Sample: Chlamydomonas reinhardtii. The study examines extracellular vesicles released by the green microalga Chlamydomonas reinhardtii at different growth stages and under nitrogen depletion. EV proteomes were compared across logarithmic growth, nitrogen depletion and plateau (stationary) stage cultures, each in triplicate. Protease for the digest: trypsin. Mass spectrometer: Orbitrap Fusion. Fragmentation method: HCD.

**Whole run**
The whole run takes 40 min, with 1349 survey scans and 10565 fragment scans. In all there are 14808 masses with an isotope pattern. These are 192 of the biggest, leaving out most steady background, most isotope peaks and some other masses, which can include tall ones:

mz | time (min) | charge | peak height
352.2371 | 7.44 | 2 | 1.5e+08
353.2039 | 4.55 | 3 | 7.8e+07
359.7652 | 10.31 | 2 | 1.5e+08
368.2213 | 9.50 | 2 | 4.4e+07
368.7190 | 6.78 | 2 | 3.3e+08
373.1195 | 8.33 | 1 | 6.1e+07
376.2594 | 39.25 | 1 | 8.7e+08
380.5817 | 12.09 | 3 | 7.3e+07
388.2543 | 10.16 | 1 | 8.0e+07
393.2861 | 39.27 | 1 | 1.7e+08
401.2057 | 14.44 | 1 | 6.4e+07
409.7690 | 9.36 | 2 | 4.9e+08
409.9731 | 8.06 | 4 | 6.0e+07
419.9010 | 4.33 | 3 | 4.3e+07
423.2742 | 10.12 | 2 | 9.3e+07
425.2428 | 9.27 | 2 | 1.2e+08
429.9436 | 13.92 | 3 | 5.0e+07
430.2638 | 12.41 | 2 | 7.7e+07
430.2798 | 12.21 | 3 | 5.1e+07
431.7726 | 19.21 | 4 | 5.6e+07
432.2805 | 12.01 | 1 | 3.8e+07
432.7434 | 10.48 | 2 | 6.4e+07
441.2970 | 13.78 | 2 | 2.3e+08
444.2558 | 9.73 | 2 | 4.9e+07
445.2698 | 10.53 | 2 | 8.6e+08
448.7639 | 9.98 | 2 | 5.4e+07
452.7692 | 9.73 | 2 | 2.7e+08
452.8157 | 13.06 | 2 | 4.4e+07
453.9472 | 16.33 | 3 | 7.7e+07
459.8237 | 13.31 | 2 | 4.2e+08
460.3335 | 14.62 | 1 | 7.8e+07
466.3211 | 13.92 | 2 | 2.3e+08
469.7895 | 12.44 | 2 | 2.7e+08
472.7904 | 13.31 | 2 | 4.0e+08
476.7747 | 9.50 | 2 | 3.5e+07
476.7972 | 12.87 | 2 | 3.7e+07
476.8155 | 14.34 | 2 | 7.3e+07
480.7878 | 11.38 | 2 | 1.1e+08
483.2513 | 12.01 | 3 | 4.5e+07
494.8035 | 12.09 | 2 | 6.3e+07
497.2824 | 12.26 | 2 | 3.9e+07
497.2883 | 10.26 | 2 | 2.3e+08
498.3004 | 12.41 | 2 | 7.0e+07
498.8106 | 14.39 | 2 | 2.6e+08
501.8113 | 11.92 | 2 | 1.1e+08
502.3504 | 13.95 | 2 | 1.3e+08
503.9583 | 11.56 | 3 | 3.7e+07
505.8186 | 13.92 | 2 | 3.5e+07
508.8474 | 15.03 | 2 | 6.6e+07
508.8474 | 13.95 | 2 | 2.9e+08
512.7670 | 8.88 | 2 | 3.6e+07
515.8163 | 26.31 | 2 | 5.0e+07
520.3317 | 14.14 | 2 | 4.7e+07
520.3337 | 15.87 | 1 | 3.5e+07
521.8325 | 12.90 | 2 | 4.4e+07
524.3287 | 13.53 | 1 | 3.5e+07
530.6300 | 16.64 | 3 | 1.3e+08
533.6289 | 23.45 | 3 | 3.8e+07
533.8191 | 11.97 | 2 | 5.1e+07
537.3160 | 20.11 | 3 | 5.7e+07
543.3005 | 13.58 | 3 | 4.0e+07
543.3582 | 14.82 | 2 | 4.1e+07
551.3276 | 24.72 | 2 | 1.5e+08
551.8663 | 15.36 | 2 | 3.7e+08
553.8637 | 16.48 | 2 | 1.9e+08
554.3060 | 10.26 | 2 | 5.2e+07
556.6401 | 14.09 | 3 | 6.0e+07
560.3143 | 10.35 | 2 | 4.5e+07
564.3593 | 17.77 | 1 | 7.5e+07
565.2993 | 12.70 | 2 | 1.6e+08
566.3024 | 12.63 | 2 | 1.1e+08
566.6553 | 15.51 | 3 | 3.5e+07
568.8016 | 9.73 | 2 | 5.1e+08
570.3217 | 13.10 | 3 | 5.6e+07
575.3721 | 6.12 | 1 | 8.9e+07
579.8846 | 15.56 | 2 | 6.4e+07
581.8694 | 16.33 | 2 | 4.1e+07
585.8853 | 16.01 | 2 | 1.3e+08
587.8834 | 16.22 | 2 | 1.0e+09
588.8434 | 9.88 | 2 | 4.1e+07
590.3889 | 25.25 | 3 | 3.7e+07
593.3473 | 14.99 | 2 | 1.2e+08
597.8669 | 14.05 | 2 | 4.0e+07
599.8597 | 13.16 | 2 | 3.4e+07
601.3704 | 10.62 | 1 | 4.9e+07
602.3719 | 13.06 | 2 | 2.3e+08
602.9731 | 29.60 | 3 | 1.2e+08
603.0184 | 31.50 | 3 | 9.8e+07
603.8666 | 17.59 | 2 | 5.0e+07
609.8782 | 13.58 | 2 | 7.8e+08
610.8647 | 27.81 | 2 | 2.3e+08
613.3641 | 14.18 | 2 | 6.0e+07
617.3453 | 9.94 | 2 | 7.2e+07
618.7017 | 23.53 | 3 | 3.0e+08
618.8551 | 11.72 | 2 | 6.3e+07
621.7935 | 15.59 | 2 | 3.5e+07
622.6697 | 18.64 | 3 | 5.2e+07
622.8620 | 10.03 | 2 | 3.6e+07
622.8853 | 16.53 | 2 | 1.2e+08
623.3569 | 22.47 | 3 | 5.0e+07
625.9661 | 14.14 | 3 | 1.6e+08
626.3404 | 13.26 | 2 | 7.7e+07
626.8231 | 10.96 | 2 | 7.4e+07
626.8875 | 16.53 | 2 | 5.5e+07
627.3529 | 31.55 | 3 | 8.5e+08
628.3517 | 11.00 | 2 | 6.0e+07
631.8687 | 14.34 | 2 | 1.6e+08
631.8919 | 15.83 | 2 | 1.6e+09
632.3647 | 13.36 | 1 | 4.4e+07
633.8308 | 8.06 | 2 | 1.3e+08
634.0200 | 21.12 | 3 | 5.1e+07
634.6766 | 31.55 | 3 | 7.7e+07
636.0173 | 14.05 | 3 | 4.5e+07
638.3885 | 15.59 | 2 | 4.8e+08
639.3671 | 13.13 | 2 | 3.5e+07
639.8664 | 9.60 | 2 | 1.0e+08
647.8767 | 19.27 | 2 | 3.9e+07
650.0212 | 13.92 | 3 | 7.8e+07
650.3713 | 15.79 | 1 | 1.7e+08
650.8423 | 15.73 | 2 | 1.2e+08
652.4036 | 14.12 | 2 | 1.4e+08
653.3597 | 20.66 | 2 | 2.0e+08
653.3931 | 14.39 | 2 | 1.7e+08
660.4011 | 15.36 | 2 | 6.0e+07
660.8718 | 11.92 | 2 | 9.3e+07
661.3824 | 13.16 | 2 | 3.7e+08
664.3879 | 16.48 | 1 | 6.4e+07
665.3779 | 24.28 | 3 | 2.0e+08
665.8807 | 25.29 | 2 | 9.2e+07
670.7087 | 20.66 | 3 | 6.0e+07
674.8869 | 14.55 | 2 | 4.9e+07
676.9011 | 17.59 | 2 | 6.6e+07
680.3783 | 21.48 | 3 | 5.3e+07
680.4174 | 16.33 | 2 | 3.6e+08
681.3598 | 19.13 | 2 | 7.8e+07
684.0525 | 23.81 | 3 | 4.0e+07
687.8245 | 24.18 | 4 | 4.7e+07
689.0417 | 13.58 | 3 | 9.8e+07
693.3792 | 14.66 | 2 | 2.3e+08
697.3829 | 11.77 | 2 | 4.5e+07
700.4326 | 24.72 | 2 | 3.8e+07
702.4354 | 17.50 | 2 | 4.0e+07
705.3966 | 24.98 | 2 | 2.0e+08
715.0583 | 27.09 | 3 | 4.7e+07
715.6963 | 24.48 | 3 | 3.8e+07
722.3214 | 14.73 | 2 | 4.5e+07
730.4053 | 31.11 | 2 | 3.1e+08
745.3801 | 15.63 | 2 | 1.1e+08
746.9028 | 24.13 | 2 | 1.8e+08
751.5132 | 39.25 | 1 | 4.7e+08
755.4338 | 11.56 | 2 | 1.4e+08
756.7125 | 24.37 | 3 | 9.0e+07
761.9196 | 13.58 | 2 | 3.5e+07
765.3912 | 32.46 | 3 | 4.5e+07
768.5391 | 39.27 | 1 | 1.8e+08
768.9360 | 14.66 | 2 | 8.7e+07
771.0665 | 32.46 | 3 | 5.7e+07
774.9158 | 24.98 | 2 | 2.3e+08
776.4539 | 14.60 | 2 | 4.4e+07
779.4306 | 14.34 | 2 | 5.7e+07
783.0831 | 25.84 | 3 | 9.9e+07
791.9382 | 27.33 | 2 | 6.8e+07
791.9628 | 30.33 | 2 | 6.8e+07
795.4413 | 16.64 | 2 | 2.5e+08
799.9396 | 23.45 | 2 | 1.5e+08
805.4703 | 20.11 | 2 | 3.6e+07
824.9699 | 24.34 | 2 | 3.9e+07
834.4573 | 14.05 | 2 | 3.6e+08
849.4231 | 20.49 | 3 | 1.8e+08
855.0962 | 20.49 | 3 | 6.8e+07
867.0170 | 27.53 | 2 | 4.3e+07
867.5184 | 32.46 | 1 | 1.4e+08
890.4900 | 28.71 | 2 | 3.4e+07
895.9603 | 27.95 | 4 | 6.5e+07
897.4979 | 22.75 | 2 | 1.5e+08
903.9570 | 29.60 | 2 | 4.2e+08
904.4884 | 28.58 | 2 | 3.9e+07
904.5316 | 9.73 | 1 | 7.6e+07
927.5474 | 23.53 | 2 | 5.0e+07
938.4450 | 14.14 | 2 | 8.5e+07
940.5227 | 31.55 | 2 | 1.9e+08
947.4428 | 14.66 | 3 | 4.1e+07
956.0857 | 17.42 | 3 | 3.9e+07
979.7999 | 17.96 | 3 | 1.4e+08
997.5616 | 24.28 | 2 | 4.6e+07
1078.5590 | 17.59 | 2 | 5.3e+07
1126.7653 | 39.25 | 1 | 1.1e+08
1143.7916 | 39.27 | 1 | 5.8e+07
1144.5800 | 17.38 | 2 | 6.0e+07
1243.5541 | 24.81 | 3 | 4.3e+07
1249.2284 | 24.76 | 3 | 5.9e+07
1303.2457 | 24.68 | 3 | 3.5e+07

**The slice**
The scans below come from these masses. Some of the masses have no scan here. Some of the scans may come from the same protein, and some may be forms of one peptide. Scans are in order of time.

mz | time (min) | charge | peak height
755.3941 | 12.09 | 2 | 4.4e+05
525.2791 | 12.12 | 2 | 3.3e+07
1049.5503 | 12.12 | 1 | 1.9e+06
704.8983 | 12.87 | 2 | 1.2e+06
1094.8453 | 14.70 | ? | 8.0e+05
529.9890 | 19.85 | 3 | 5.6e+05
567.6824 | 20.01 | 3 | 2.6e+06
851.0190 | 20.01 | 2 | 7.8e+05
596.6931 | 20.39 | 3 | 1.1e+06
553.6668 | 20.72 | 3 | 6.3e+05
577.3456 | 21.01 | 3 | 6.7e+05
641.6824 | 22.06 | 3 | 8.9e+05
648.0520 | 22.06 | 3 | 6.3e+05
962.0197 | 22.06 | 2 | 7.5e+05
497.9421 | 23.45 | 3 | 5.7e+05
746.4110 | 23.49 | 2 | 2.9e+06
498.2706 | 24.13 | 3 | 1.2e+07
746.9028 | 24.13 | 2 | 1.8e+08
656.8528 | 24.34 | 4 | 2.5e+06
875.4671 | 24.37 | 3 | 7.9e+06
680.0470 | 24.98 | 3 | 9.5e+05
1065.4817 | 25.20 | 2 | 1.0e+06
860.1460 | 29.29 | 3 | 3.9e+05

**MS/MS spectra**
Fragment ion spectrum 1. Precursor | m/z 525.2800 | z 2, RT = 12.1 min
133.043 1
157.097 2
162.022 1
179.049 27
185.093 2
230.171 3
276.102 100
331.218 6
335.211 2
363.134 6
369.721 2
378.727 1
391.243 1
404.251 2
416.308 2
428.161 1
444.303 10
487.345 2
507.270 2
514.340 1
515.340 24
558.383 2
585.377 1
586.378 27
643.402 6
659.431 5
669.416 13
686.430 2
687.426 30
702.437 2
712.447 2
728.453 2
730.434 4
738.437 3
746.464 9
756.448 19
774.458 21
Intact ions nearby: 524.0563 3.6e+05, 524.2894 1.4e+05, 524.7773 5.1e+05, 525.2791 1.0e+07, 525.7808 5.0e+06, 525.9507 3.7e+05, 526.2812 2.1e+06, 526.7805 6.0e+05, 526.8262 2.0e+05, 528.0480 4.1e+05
Leading candidate: [TMT6plex]-TLAATSPC[Carbamidomethyl]
ID confidence: 0.99
Source protein: Uncharacterized protein (CHLRE_09g392867v5, A0A2K3DCH9)
Fragment annotation: 133.043 [Imm-C(cam)] | 157.097 [int SP-28] | 179.049 [y1] | 185.093 [int SP] | 230.171 [tag ion] | 276.102 [y2] | 331.218 [b1] | 363.134 [y3] | 416.308 [a2] | 444.303 [b2] | 487.345 [a3] | 515.340 [b3] | 558.383 [a4] | 586.378 [b4] | 659.431 [a5] | 669.416 [b5-18] | 687.426 [b5] | 746.464 [a6] | 756.448 [b6-18] | 774.458 [b6]

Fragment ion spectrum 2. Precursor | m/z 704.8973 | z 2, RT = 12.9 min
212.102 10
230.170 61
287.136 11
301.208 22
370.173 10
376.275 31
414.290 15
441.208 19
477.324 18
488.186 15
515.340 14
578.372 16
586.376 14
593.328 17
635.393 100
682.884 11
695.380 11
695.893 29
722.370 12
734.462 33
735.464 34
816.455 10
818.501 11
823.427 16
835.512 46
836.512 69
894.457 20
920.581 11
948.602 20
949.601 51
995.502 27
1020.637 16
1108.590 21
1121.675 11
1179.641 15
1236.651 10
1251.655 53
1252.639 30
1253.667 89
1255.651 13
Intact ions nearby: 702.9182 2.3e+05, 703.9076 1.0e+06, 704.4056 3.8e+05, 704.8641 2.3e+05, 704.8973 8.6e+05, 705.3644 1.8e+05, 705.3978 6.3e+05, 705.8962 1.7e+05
Leading candidate: [TMT6plex]-ALTATEC[Carbamidomethyl]GK[TMT6plex]
ID confidence: 0.99
Source protein: Uncharacterized protein (CHLRE_09g392867v5, A0A2K3DCH9)
Fragment annotation: 230.170 [tag ion] | 301.208 [b1] | 376.275 [y1] | 414.290 [b2] | 515.340 [b3] | 586.376 [b4] | 593.328 [y3] | 695.893 [prec-18(2+)] | 722.370 [y4] | 823.427 [y5] | 894.457 [y6] | 995.502 [y7] | 1108.590 [y8]

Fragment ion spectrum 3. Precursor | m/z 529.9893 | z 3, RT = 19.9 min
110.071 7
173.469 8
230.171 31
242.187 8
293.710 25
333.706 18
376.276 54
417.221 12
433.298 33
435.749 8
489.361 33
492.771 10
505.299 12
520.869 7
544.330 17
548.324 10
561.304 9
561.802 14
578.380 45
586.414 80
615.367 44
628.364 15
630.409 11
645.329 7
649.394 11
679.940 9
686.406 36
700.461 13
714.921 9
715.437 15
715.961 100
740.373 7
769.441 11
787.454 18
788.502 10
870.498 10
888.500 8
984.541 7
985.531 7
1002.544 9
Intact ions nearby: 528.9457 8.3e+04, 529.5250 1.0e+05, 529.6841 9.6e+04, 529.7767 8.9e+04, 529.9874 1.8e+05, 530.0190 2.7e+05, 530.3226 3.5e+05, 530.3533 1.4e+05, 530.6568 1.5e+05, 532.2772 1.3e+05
Leading candidate: [TMT6plex]-NSLAATTNPLK[TMT6plex]
ID confidence: 0.99
Source protein: Uncharacterized protein (CHLRE_09g392867v5, A0A2K3DCH9)
Fragment annotation: 230.171 [tag ion] | 293.710 [y3(2+)] | 376.276 [y1] | 489.361 [y2] | 544.330 [b3] | 586.414 [y3] | 615.367 [b4] | 686.406 [b5] | 700.461 [y4] | 769.441 [b6-18] | 787.454 [b6] | 870.498 [b7-18] | 888.500 [b7] | 984.541 [b8-18] | 1002.544 [b8]

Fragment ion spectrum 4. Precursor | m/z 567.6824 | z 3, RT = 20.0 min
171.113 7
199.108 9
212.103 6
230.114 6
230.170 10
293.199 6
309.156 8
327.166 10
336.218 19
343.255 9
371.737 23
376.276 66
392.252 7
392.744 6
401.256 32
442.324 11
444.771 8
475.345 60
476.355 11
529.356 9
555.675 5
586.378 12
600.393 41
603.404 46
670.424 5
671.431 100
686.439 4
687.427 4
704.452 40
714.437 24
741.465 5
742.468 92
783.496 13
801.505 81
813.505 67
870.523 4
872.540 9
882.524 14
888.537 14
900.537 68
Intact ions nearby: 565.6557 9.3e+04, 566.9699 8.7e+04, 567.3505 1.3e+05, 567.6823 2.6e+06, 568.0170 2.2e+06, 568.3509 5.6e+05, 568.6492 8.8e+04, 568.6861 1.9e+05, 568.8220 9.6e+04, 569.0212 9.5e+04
Leading candidate: [TMT6plex]-IVSAAAASPTQVK[TMT6plex]
ID confidence: 0.99
Source protein: Uncharacterized protein (CHLRE_09g392867v5, A0A2K3DCH9)
Fragment annotation: 171.113 [int PT-28] | 199.108 [int PT] | 212.103 [int TQ-18] | 230.114 [int TQ] | 230.170 [tag ion] | 309.156 [int PTQ-18] | 327.166 [int PTQ] | 343.255 [b1] | 376.276 [y1] | 392.252 [y5-18(2+)] | 392.744 [y5-17(2+)] | 401.256 [y5(2+)] | 442.324 [b2] | 444.771 [y6(2+)] | 475.345 [y2] | 529.356 [b3] | 586.378 [y3-17] | 600.393 [b4] | 603.404 [y3] | 671.431 [b5] | 686.439 [y4-18] | 687.427 [y4-17] | 704.452 [y4] | 742.468 [b6] | 783.496 [y5-18] | 801.505 [y5] | 813.505 [b7] | 870.523 [y6-18] | 872.540 [a8] | 882.524 [b8-18] | 888.537 [y6] | 900.537 [b8]

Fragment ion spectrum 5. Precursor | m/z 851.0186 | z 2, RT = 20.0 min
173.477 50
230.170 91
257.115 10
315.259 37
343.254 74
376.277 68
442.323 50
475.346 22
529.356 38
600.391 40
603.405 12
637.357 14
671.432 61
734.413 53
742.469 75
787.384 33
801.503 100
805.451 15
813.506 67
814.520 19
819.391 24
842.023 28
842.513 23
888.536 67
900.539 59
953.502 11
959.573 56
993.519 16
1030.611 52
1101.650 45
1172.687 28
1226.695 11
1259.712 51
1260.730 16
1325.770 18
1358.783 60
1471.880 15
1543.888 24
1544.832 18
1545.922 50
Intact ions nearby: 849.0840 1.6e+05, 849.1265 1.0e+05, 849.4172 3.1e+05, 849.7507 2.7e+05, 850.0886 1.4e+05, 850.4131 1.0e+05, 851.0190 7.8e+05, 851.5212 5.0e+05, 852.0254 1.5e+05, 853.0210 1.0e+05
The same neutral mass as scan 4, in a different charge state and at about the same time. The peaks in common include scan 4's b6, b7, b8, y1, y2, y3, y5 and y6.
Leading candidate: [TMT6plex]-IVSAAAASPTQVK[TMT6plex]
ID confidence: 0.99
Source protein: Uncharacterized protein (CHLRE_09g392867v5, A0A2K3DCH9)
Fragment annotation: 230.170 [tag ion] | 315.259 [a1] | 343.254 [b1] | 376.277 [y1] | 442.323 [b2] | 475.346 [y2] | 529.356 [b3] | 600.391 [b4] | 603.405 [y3] | 671.432 [b5] | 742.469 [b6] | 801.503 [y5] | 813.506 [b7] | 842.023 [prec-18(2+)] | 842.513 [prec-17(2+)] | 888.536 [y6] | 900.539 [b8] | 959.573 [y7] | 1030.611 [y8] | 1101.650 [y9] | 1172.687 [y10] | 1226.695 [b11] | 1259.712 [y11] | 1325.770 [b12] | 1358.783 [y12]

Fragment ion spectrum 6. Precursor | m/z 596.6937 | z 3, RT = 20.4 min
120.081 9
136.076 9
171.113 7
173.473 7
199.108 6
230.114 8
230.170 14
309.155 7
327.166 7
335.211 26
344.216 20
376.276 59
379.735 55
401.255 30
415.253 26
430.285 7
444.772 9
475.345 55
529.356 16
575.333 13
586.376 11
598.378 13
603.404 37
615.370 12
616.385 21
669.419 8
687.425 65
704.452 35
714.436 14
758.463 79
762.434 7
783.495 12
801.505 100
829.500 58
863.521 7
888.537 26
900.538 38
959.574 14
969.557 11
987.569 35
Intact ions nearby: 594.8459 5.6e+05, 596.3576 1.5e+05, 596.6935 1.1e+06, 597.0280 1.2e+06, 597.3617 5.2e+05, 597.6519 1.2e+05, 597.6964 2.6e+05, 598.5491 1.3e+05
Against scan 4, this peptide measures about 87.03 Da heavier. Recurring here: that scan's y1, y2, y3, y4, y5, y5(2+), y6 and y6(2+). Shifted by that mass: that scan's b1 to 430.285 (b2 here), b2 to 529.356 (b3 here), b3 to 616.385 (b4 here), b4 to 687.425 (b5 here), b5 to 758.463 (b6 here).
Leading candidate: [TMT6plex]-SIVSAAAASPTQVK[TMT6plex]
ID confidence: 0.99
Source protein: Uncharacterized protein (CHLRE_09g392867v5, A0A2K3DCH9)
Fragment annotation: 171.113 [int PT-28] | 199.108 [int PT] | 230.114 [int TQ] | 230.170 [tag ion] | 309.155 [int PTQ-18] | 327.166 [int PTQ] | 344.216 [y4-17(2+)] | 376.276 [y1] | 401.255 [y5(2+)] | 430.285 [b2] | 444.772 [y6(2+)] | 475.345 [y2] | 529.356 [b3] | 586.376 [y3-17] | 598.378 [b4-18] | 603.404 [y3] | 616.385 [b4] | 669.419 [b5-18] | 687.425 [b5] | 704.452 [y4] | 758.463 [b6] | 783.495 [y5-18] | 801.505 [y5] | 829.500 [b7] | 888.537 [y6] | 900.538 [b8] | 959.574 [y7] | 969.557 [b9-18] | 987.569 [b9]

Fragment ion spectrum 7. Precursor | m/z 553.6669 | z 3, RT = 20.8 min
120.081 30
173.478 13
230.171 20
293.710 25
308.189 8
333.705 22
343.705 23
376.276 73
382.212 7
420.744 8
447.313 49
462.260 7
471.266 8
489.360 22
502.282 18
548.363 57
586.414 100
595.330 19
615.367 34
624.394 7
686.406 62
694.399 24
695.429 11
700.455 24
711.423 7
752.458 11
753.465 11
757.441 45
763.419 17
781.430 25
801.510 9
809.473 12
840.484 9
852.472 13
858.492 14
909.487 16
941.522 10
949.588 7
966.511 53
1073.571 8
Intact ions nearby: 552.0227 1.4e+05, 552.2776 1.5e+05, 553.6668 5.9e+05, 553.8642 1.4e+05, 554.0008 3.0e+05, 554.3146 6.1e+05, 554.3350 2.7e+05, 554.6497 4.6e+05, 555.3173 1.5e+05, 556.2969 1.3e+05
Compared with scan 3, this peptide measures about 71.03 Da heavier. Shared peaks include scan 3's y1, y2, y3, y3(2+) and y4. Shifted by that mass: that scan's b3 to 615.367 (b4 here), b4 to 686.406 (b5 here), b5 to 757.441 (b6 here), b6 to 858.492 (b7 here), b8 to 1073.571 (b9 here).
Leading candidate: [TMT6plex]-ANSLAATTNPLK[TMT6plex]
ID confidence: 0.99
Source protein: Uncharacterized protein (CHLRE_09g392867v5, A0A2K3DCH9)
Fragment annotation: 230.171 [tag ion] | 293.710 [y3(2+)] | 376.276 [y1] | 489.360 [y2] | 502.282 [b3] | 586.414 [y3] | 615.367 [b4] | 686.406 [b5] | 700.455 [y4] | 757.441 [b6] | 801.510 [y5] | 840.484 [b7-18] | 858.492 [b7] | 941.522 [b8-18] | 1073.571 [b9]

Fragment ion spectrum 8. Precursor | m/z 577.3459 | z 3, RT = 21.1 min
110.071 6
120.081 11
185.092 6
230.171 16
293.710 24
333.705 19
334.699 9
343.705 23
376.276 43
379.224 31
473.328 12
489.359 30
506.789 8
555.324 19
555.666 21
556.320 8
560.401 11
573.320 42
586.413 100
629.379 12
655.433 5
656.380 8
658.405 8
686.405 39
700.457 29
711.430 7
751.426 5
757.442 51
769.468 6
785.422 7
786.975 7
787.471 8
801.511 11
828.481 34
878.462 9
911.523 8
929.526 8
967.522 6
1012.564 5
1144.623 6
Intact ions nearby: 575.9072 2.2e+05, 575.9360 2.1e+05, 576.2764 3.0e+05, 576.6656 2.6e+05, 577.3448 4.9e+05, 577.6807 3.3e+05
Against scan 7, this peptide measures about 71.04 Da heavier. Shared peaks include that scan's y1, y2, y3, y3(2+), y4 and y5. Moved by the same mass: scan 7's b3 to 573.320 (b4 here), b4 to 686.405 (b5 here), b5 to 757.442 (b6 here), b6 to 828.481 (b7 here), b7 to 929.526 (b8 here).
Leading candidate: [TMT6plex]-AANSLAATTNPLK[TMT6plex]
ID confidence: 0.99
Source protein: Uncharacterized protein (CHLRE_09g392867v5, A0A2K3DCH9)
Fragment annotation: 230.171 [tag ion] | 293.710 [y3(2+)] | 376.276 [y1] | 489.359 [y2] | 573.320 [b4] | 586.413 [y3] | 658.405 [a5] | 686.405 [b5] | 700.457 [y4] | 757.442 [b6] | 801.511 [y5] | 828.481 [b7] | 911.523 [b8-18] | 929.526 [b8] | 1012.564 [b9-18] | 1144.623 [b10]

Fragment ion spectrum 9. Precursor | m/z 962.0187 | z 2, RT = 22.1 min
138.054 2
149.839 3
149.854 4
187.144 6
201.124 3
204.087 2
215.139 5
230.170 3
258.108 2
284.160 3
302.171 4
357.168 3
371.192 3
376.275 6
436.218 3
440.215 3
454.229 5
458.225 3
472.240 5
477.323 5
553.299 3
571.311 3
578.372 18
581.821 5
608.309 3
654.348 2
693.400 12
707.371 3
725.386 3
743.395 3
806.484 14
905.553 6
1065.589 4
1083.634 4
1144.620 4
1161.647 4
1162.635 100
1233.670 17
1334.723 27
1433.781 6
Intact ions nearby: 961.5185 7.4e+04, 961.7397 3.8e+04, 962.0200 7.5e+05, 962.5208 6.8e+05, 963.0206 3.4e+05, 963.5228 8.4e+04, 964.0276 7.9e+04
Leading candidate: TISSTVTAPC[Carbamidomethyl]VLDTTK[TMT6plex]
ID confidence: 0.99
Source protein: Uncharacterized protein (CHLRE_09g392867v5, A0A2K3DCH9)
Fragment annotation: 187.144 [a2] | 201.124 [int IS] | 215.139 [b2] | 230.170 [tag ion] | 284.160 [b3-18] | 302.171 [b3] | 371.192 [b4-18] | 376.275 [y1] | 472.240 [b5-18] | 477.323 [y2] | 571.311 [b6-18] | 578.372 [y3] | 581.821 [y8(2+)] | 693.400 [y4] | 743.395 [b8-18] | 806.484 [y5] | 905.553 [y6] | 1065.589 [y7] | 1144.620 [y8-18] | 1162.635 [y8] | 1233.670 [y9] | 1334.723 [y10] | 1433.781 [y11]

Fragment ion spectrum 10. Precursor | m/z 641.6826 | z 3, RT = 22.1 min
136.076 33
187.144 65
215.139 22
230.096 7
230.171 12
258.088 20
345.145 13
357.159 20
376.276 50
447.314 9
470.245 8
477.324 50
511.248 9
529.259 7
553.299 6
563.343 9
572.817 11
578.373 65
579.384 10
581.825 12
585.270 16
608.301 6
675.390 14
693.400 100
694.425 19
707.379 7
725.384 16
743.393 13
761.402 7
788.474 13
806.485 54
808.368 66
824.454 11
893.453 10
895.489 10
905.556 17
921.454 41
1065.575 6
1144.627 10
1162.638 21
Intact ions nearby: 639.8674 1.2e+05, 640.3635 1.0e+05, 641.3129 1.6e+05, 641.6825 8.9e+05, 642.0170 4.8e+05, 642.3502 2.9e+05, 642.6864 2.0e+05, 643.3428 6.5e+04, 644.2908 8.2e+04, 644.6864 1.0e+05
The same neutral mass as scan 9, at another charge and at about the same time. The peaks in common include that scan's y2, y3, y4, y5, y6, y7, y8 and y8(2+).
Leading candidate: TISSTVTAPC[Carbamidomethyl]VLDTTK[TMT6plex]
ID confidence: 0.99
Source protein: Uncharacterized protein (CHLRE_09g392867v5, A0A2K3DCH9)
Fragment annotation: 187.144 [a2] | 215.139 [b2] | 230.171 [tag ion] | 357.159 [int PC[Carbamidomethyl]V] | 376.276 [y1] | 470.245 [int PC[Carbamidomethyl]VL] | 477.324 [y2] | 572.817 [y8-18(2+)] | 578.373 [y3] | 581.825 [y8(2+)] | 585.270 [int PC[Carbamidomethyl]VLD] | 675.390 [y4-18] | 693.400 [y4] | 743.393 [b8-18] | 761.402 [b8] | 788.474 [y5-18] | 806.485 [y5] | 905.556 [y6] | 1065.575 [y7] | 1144.627 [y8-18] | 1162.638 [y8]

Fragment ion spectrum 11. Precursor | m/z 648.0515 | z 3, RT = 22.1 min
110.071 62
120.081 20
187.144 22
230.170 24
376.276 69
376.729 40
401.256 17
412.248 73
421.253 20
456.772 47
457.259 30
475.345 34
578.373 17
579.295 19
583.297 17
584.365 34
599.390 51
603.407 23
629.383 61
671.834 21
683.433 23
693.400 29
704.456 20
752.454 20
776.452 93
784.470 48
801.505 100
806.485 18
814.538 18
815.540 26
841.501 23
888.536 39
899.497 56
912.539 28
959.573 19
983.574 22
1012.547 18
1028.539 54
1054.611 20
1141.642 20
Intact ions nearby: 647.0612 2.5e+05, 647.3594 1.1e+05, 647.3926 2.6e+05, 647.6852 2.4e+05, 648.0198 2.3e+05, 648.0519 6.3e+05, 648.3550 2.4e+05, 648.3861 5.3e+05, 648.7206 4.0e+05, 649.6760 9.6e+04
Against scan 6, this peptide measures about 154.07 Da heavier. Shared peaks include that scan's y1, y2, y3, y4, y5, y5(2+), y6 and y7. Shifted by that mass: scan 6's b2 to 584.365 (b4 here), b3 to 683.433 (b5 here), b5 to 841.501 (b7 here), b6 to 912.539 (b8 here), b7 to 983.574 (b9 here).
Leading candidate: [TMT6plex]-GPSIVSAAAASPTQVK[TMT6plex]
ID confidence: 0.99
Source protein: Uncharacterized protein (CHLRE_09g392867v5, A0A2K3DCH9)
Fragment annotation: 230.170 [tag ion] | 376.276 [y1] | 401.256 [y5(2+)] | 475.345 [y2] | 584.365 [b4] | 603.407 [y3] | 683.433 [b5] | 704.456 [y4] | 752.454 [b6-18] | 801.505 [y5] | 841.501 [b7] | 888.536 [y6] | 912.539 [b8] | 959.573 [y7] | 983.574 [b9] | 1054.611 [b10] | 1141.642 [b11]

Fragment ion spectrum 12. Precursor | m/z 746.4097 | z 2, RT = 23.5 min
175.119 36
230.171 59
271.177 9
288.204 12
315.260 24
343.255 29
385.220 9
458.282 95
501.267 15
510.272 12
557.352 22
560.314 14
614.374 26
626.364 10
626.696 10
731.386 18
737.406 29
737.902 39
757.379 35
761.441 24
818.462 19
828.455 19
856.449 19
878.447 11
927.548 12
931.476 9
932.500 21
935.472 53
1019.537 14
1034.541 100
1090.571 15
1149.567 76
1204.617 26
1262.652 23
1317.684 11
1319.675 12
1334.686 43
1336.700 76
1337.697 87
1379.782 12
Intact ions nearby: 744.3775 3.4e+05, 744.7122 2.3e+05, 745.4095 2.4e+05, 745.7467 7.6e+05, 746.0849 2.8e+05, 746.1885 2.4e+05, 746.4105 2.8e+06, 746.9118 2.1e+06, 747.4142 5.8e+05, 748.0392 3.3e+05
Leading candidate: [TMT6plex]-IDVGFGNSANLR
ID confidence: 0.99
Source protein: Uncharacterized protein (CHLRE_09g392867v5, A0A2K3DCH9)
Fragment annotation: 175.119 [y1] | 230.171 [tag ion] | 271.177 [y2-17] | 288.204 [y2] | 315.260 [a1] | 343.255 [b1] | 385.220 [y3-17] | 458.282 [b2] | 557.352 [b3] | 560.314 [y5] | 614.374 [b4] | 731.386 [y7] | 737.406 [prec-18(2+)] | 737.902 [prec-17(2+)] | 761.441 [b5] | 818.462 [b6] | 878.447 [y8] | 932.500 [b7] | 935.472 [y9] | 1019.537 [b8] | 1034.541 [y10] | 1090.571 [b9] | 1149.567 [y11] | 1204.617 [b10]

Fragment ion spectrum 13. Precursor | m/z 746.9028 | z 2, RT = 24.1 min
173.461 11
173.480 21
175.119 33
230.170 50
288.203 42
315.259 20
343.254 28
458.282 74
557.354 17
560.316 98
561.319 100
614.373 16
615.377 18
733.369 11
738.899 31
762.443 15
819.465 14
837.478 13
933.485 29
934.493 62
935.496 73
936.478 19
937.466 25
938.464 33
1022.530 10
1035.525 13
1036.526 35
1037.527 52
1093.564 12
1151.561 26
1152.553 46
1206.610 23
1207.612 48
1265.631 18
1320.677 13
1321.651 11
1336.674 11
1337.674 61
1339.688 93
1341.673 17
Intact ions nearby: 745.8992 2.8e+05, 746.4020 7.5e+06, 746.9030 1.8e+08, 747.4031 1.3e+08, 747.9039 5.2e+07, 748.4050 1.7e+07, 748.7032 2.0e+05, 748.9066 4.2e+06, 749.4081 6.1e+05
Against scan 12, this peptide measures about 0.99 Da heavier. The peaks in common include scan 12's b1, b2, b3, b4, y1, y2 and y5. Shifted by that mass: scan 12's b7 to 933.485, y10 to 1035.525.
Leading candidate: [TMT6plex]-IDVGFGN[Deamidated]SANLR
ID confidence: 0.99
Source protein: Uncharacterized protein (CHLRE_09g392867v5, A0A2K3DCH9)
Fragment annotation: 175.119 [y1] | 230.170 [tag ion] | 288.203 [y2] | 315.259 [a1] | 343.254 [b1] | 458.282 [b2] | 557.354 [b3] | 560.316 [y5] | 614.373 [b4] | 933.485 [b7] | 1035.525 [y10]

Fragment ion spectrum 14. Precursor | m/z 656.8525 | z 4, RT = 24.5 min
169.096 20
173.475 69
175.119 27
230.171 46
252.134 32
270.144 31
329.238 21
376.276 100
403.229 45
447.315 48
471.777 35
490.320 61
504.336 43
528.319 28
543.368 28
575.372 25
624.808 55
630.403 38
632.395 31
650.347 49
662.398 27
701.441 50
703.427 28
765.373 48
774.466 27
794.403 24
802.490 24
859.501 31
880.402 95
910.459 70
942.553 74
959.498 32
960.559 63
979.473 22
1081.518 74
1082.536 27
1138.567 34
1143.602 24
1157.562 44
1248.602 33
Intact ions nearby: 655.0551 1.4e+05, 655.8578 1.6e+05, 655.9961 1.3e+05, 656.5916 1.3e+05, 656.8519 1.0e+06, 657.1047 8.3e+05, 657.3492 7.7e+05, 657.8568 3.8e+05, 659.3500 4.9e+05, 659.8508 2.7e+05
Leading candidate: [TMT6plex]-VTLSATGTITTTPATVDDC[Carbamidomethyl]NK[TMT6plex]
ID confidence: 0.99
Source protein: Uncharacterized protein (CHLRE_09g392867v5, A0A2K3DCH9)
Fragment annotation: 169.096 [int PA] | 230.171 [tag ion] | 252.134 [int TPA-18] | 270.144 [int TPA] | 329.238 [b1] | 376.276 [y1] | 490.320 [y2] | 543.368 [b3] | 624.808 [y9(2+)] | 630.403 [b4] | 650.347 [y3] | 701.441 [b5] | 765.373 [y4] | 802.490 [b6] | 859.501 [b7] | 880.402 [y5] | 942.553 [b8-18] | 960.559 [b8] | 979.473 [y6] | 1248.602 [y9]

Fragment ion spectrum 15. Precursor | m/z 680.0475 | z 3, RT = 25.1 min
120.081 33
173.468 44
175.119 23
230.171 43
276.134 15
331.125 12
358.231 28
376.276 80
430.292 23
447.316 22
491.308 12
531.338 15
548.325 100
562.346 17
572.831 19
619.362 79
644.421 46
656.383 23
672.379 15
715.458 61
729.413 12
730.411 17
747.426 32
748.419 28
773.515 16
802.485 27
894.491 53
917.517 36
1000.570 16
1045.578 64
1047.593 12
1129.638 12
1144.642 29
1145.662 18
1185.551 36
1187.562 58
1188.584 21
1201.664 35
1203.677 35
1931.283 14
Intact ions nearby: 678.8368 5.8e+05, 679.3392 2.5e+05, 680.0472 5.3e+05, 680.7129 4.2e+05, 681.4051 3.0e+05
Leading candidate: [TMT6plex]-TVTLASDQVFQAGDK[TMT6plex]
ID confidence: 0.99
Source protein: Uncharacterized protein (CHLRE_09g392867v5, A0A2K3DCH9)
Fragment annotation: 120.081 [Imm-F] | 230.171 [tag ion] | 276.134 [int FQ] | 331.125 [int SDQ] | 376.276 [y1] | 430.292 [b2] | 491.308 [y2] | 531.338 [b3] | 548.325 [y3] | 619.362 [y4] | 644.421 [b4] | 715.458 [b5] | 729.413 [y5-18] | 747.426 [y5] | 802.485 [b6] | 894.491 [y6] | 917.517 [b7] | 1045.578 [b8] | 1144.642 [b9]

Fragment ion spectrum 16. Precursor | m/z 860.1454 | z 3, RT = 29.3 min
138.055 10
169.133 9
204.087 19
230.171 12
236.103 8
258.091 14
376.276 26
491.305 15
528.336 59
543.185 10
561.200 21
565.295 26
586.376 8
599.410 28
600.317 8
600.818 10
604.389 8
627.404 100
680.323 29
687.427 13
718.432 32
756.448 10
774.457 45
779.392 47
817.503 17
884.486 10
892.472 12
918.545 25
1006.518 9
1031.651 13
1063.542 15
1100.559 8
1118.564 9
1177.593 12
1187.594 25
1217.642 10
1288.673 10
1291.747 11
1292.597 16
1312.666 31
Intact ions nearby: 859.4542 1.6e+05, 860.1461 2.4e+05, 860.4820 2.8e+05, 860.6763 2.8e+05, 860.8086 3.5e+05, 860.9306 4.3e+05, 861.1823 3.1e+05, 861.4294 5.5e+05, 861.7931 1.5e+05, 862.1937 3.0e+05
Compared with scan 1, the neutral mass is about 1528.87 Da heavier. The peaks in common include scan 1's b4, b5 and b6.
Leading candidate: [TMT6plex]-TLAATSPC[Carbamidomethyl]SVAGTTLTVNLDK[TMT6plex]
ID confidence: 0.99
Source protein: Uncharacterized protein (CHLRE_09g392867v5, A0A2K3DCH9)
Fragment annotation: 230.171 [tag ion] | 376.276 [y1] | 491.305 [y2] | 586.376 [b4] | 604.389 [y3] | 687.427 [b5] | 718.432 [y4] | 756.448 [b6-18] | 774.457 [b6] | 817.503 [y5] | 918.545 [y6] | 1100.559 [b9-18] | 1118.564 [b9] | 1217.642 [b10] | 1288.673 [b11]

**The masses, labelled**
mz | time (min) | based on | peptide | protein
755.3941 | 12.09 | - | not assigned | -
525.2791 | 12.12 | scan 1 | [TMT6plex]-TLAATSPC[Carbamidomethyl] | Uncharacterized protein (A0A2K3DCH9)
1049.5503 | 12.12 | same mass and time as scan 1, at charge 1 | [TMT6plex]-TLAATSPC[Carbamidomethyl] | Uncharacterized protein (A0A2K3DCH9)
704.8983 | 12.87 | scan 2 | [TMT6plex]-ALTATEC[Carbamidomethyl]GK[TMT6plex] | Uncharacterized protein (A0A2K3DCH9)
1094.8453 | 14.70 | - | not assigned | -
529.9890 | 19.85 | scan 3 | [TMT6plex]-NSLAATTNPLK[TMT6plex] | Uncharacterized protein (A0A2K3DCH9)
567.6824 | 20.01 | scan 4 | [TMT6plex]-IVSAAAASPTQVK[TMT6plex] | Uncharacterized protein (A0A2K3DCH9)
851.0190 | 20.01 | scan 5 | [TMT6plex]-IVSAAAASPTQVK[TMT6plex] | Uncharacterized protein (A0A2K3DCH9)
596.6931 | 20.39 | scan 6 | [TMT6plex]-SIVSAAAASPTQVK[TMT6plex] | Uncharacterized protein (A0A2K3DCH9)
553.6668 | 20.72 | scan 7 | [TMT6plex]-ANSLAATTNPLK[TMT6plex] | Uncharacterized protein (A0A2K3DCH9)
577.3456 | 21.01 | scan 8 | [TMT6plex]-AANSLAATTNPLK[TMT6plex] | Uncharacterized protein (A0A2K3DCH9)
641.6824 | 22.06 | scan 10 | TISSTVTAPC[Carbamidomethyl]VLDTTK[TMT6plex] | Uncharacterized protein (A0A2K3DCH9)
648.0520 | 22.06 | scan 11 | [TMT6plex]-GPSIVSAAAASPTQVK[TMT6plex] | Uncharacterized protein (A0A2K3DCH9)
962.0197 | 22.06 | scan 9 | TISSTVTAPC[Carbamidomethyl]VLDTTK[TMT6plex] | Uncharacterized protein (A0A2K3DCH9)
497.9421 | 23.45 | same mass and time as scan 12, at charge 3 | [TMT6plex]-IDVGFGNSANLR | Uncharacterized protein (A0A2K3DCH9)
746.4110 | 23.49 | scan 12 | [TMT6plex]-IDVGFGNSANLR | Uncharacterized protein (A0A2K3DCH9)
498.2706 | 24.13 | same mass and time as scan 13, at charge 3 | [TMT6plex]-IDVGFGN[Deamidated]SANLR | Uncharacterized protein (A0A2K3DCH9)
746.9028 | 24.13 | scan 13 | [TMT6plex]-IDVGFGN[Deamidated]SANLR | Uncharacterized protein (A0A2K3DCH9)
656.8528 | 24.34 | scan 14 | [TMT6plex]-VTLSATGTITTTPATVDDC[Carbamidomethyl]NK[TMT6plex] | Uncharacterized protein (A0A2K3DCH9)
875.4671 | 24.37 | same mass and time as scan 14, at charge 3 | [TMT6plex]-VTLSATGTITTTPATVDDC[Carbamidomethyl]NK[TMT6plex] | Uncharacterized protein (A0A2K3DCH9)
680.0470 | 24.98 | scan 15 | [TMT6plex]-TVTLASDQVFQAGDK[TMT6plex] | Uncharacterized protein (A0A2K3DCH9)
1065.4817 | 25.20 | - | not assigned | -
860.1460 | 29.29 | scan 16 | [TMT6plex]-TLAATSPC[Carbamidomethyl]SVAGTTLTVNLDK[TMT6plex] | Uncharacterized protein (A0A2K3DCH9)

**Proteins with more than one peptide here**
- Scans 1, 2, 3, 4, 5, 6, 7, 8, 9, 10, 11, 12, 13, 14, 15 and 16: 13 peptides of Uncharacterized protein (CHLRE_09g392867v5, A0A2K3DCH9). These scans cover residues 2945-2956, 2989-3025, 3034-3054, 3068-3080, 3141-3156, 3239-3247 and 3277-3291 of its 4389 residues.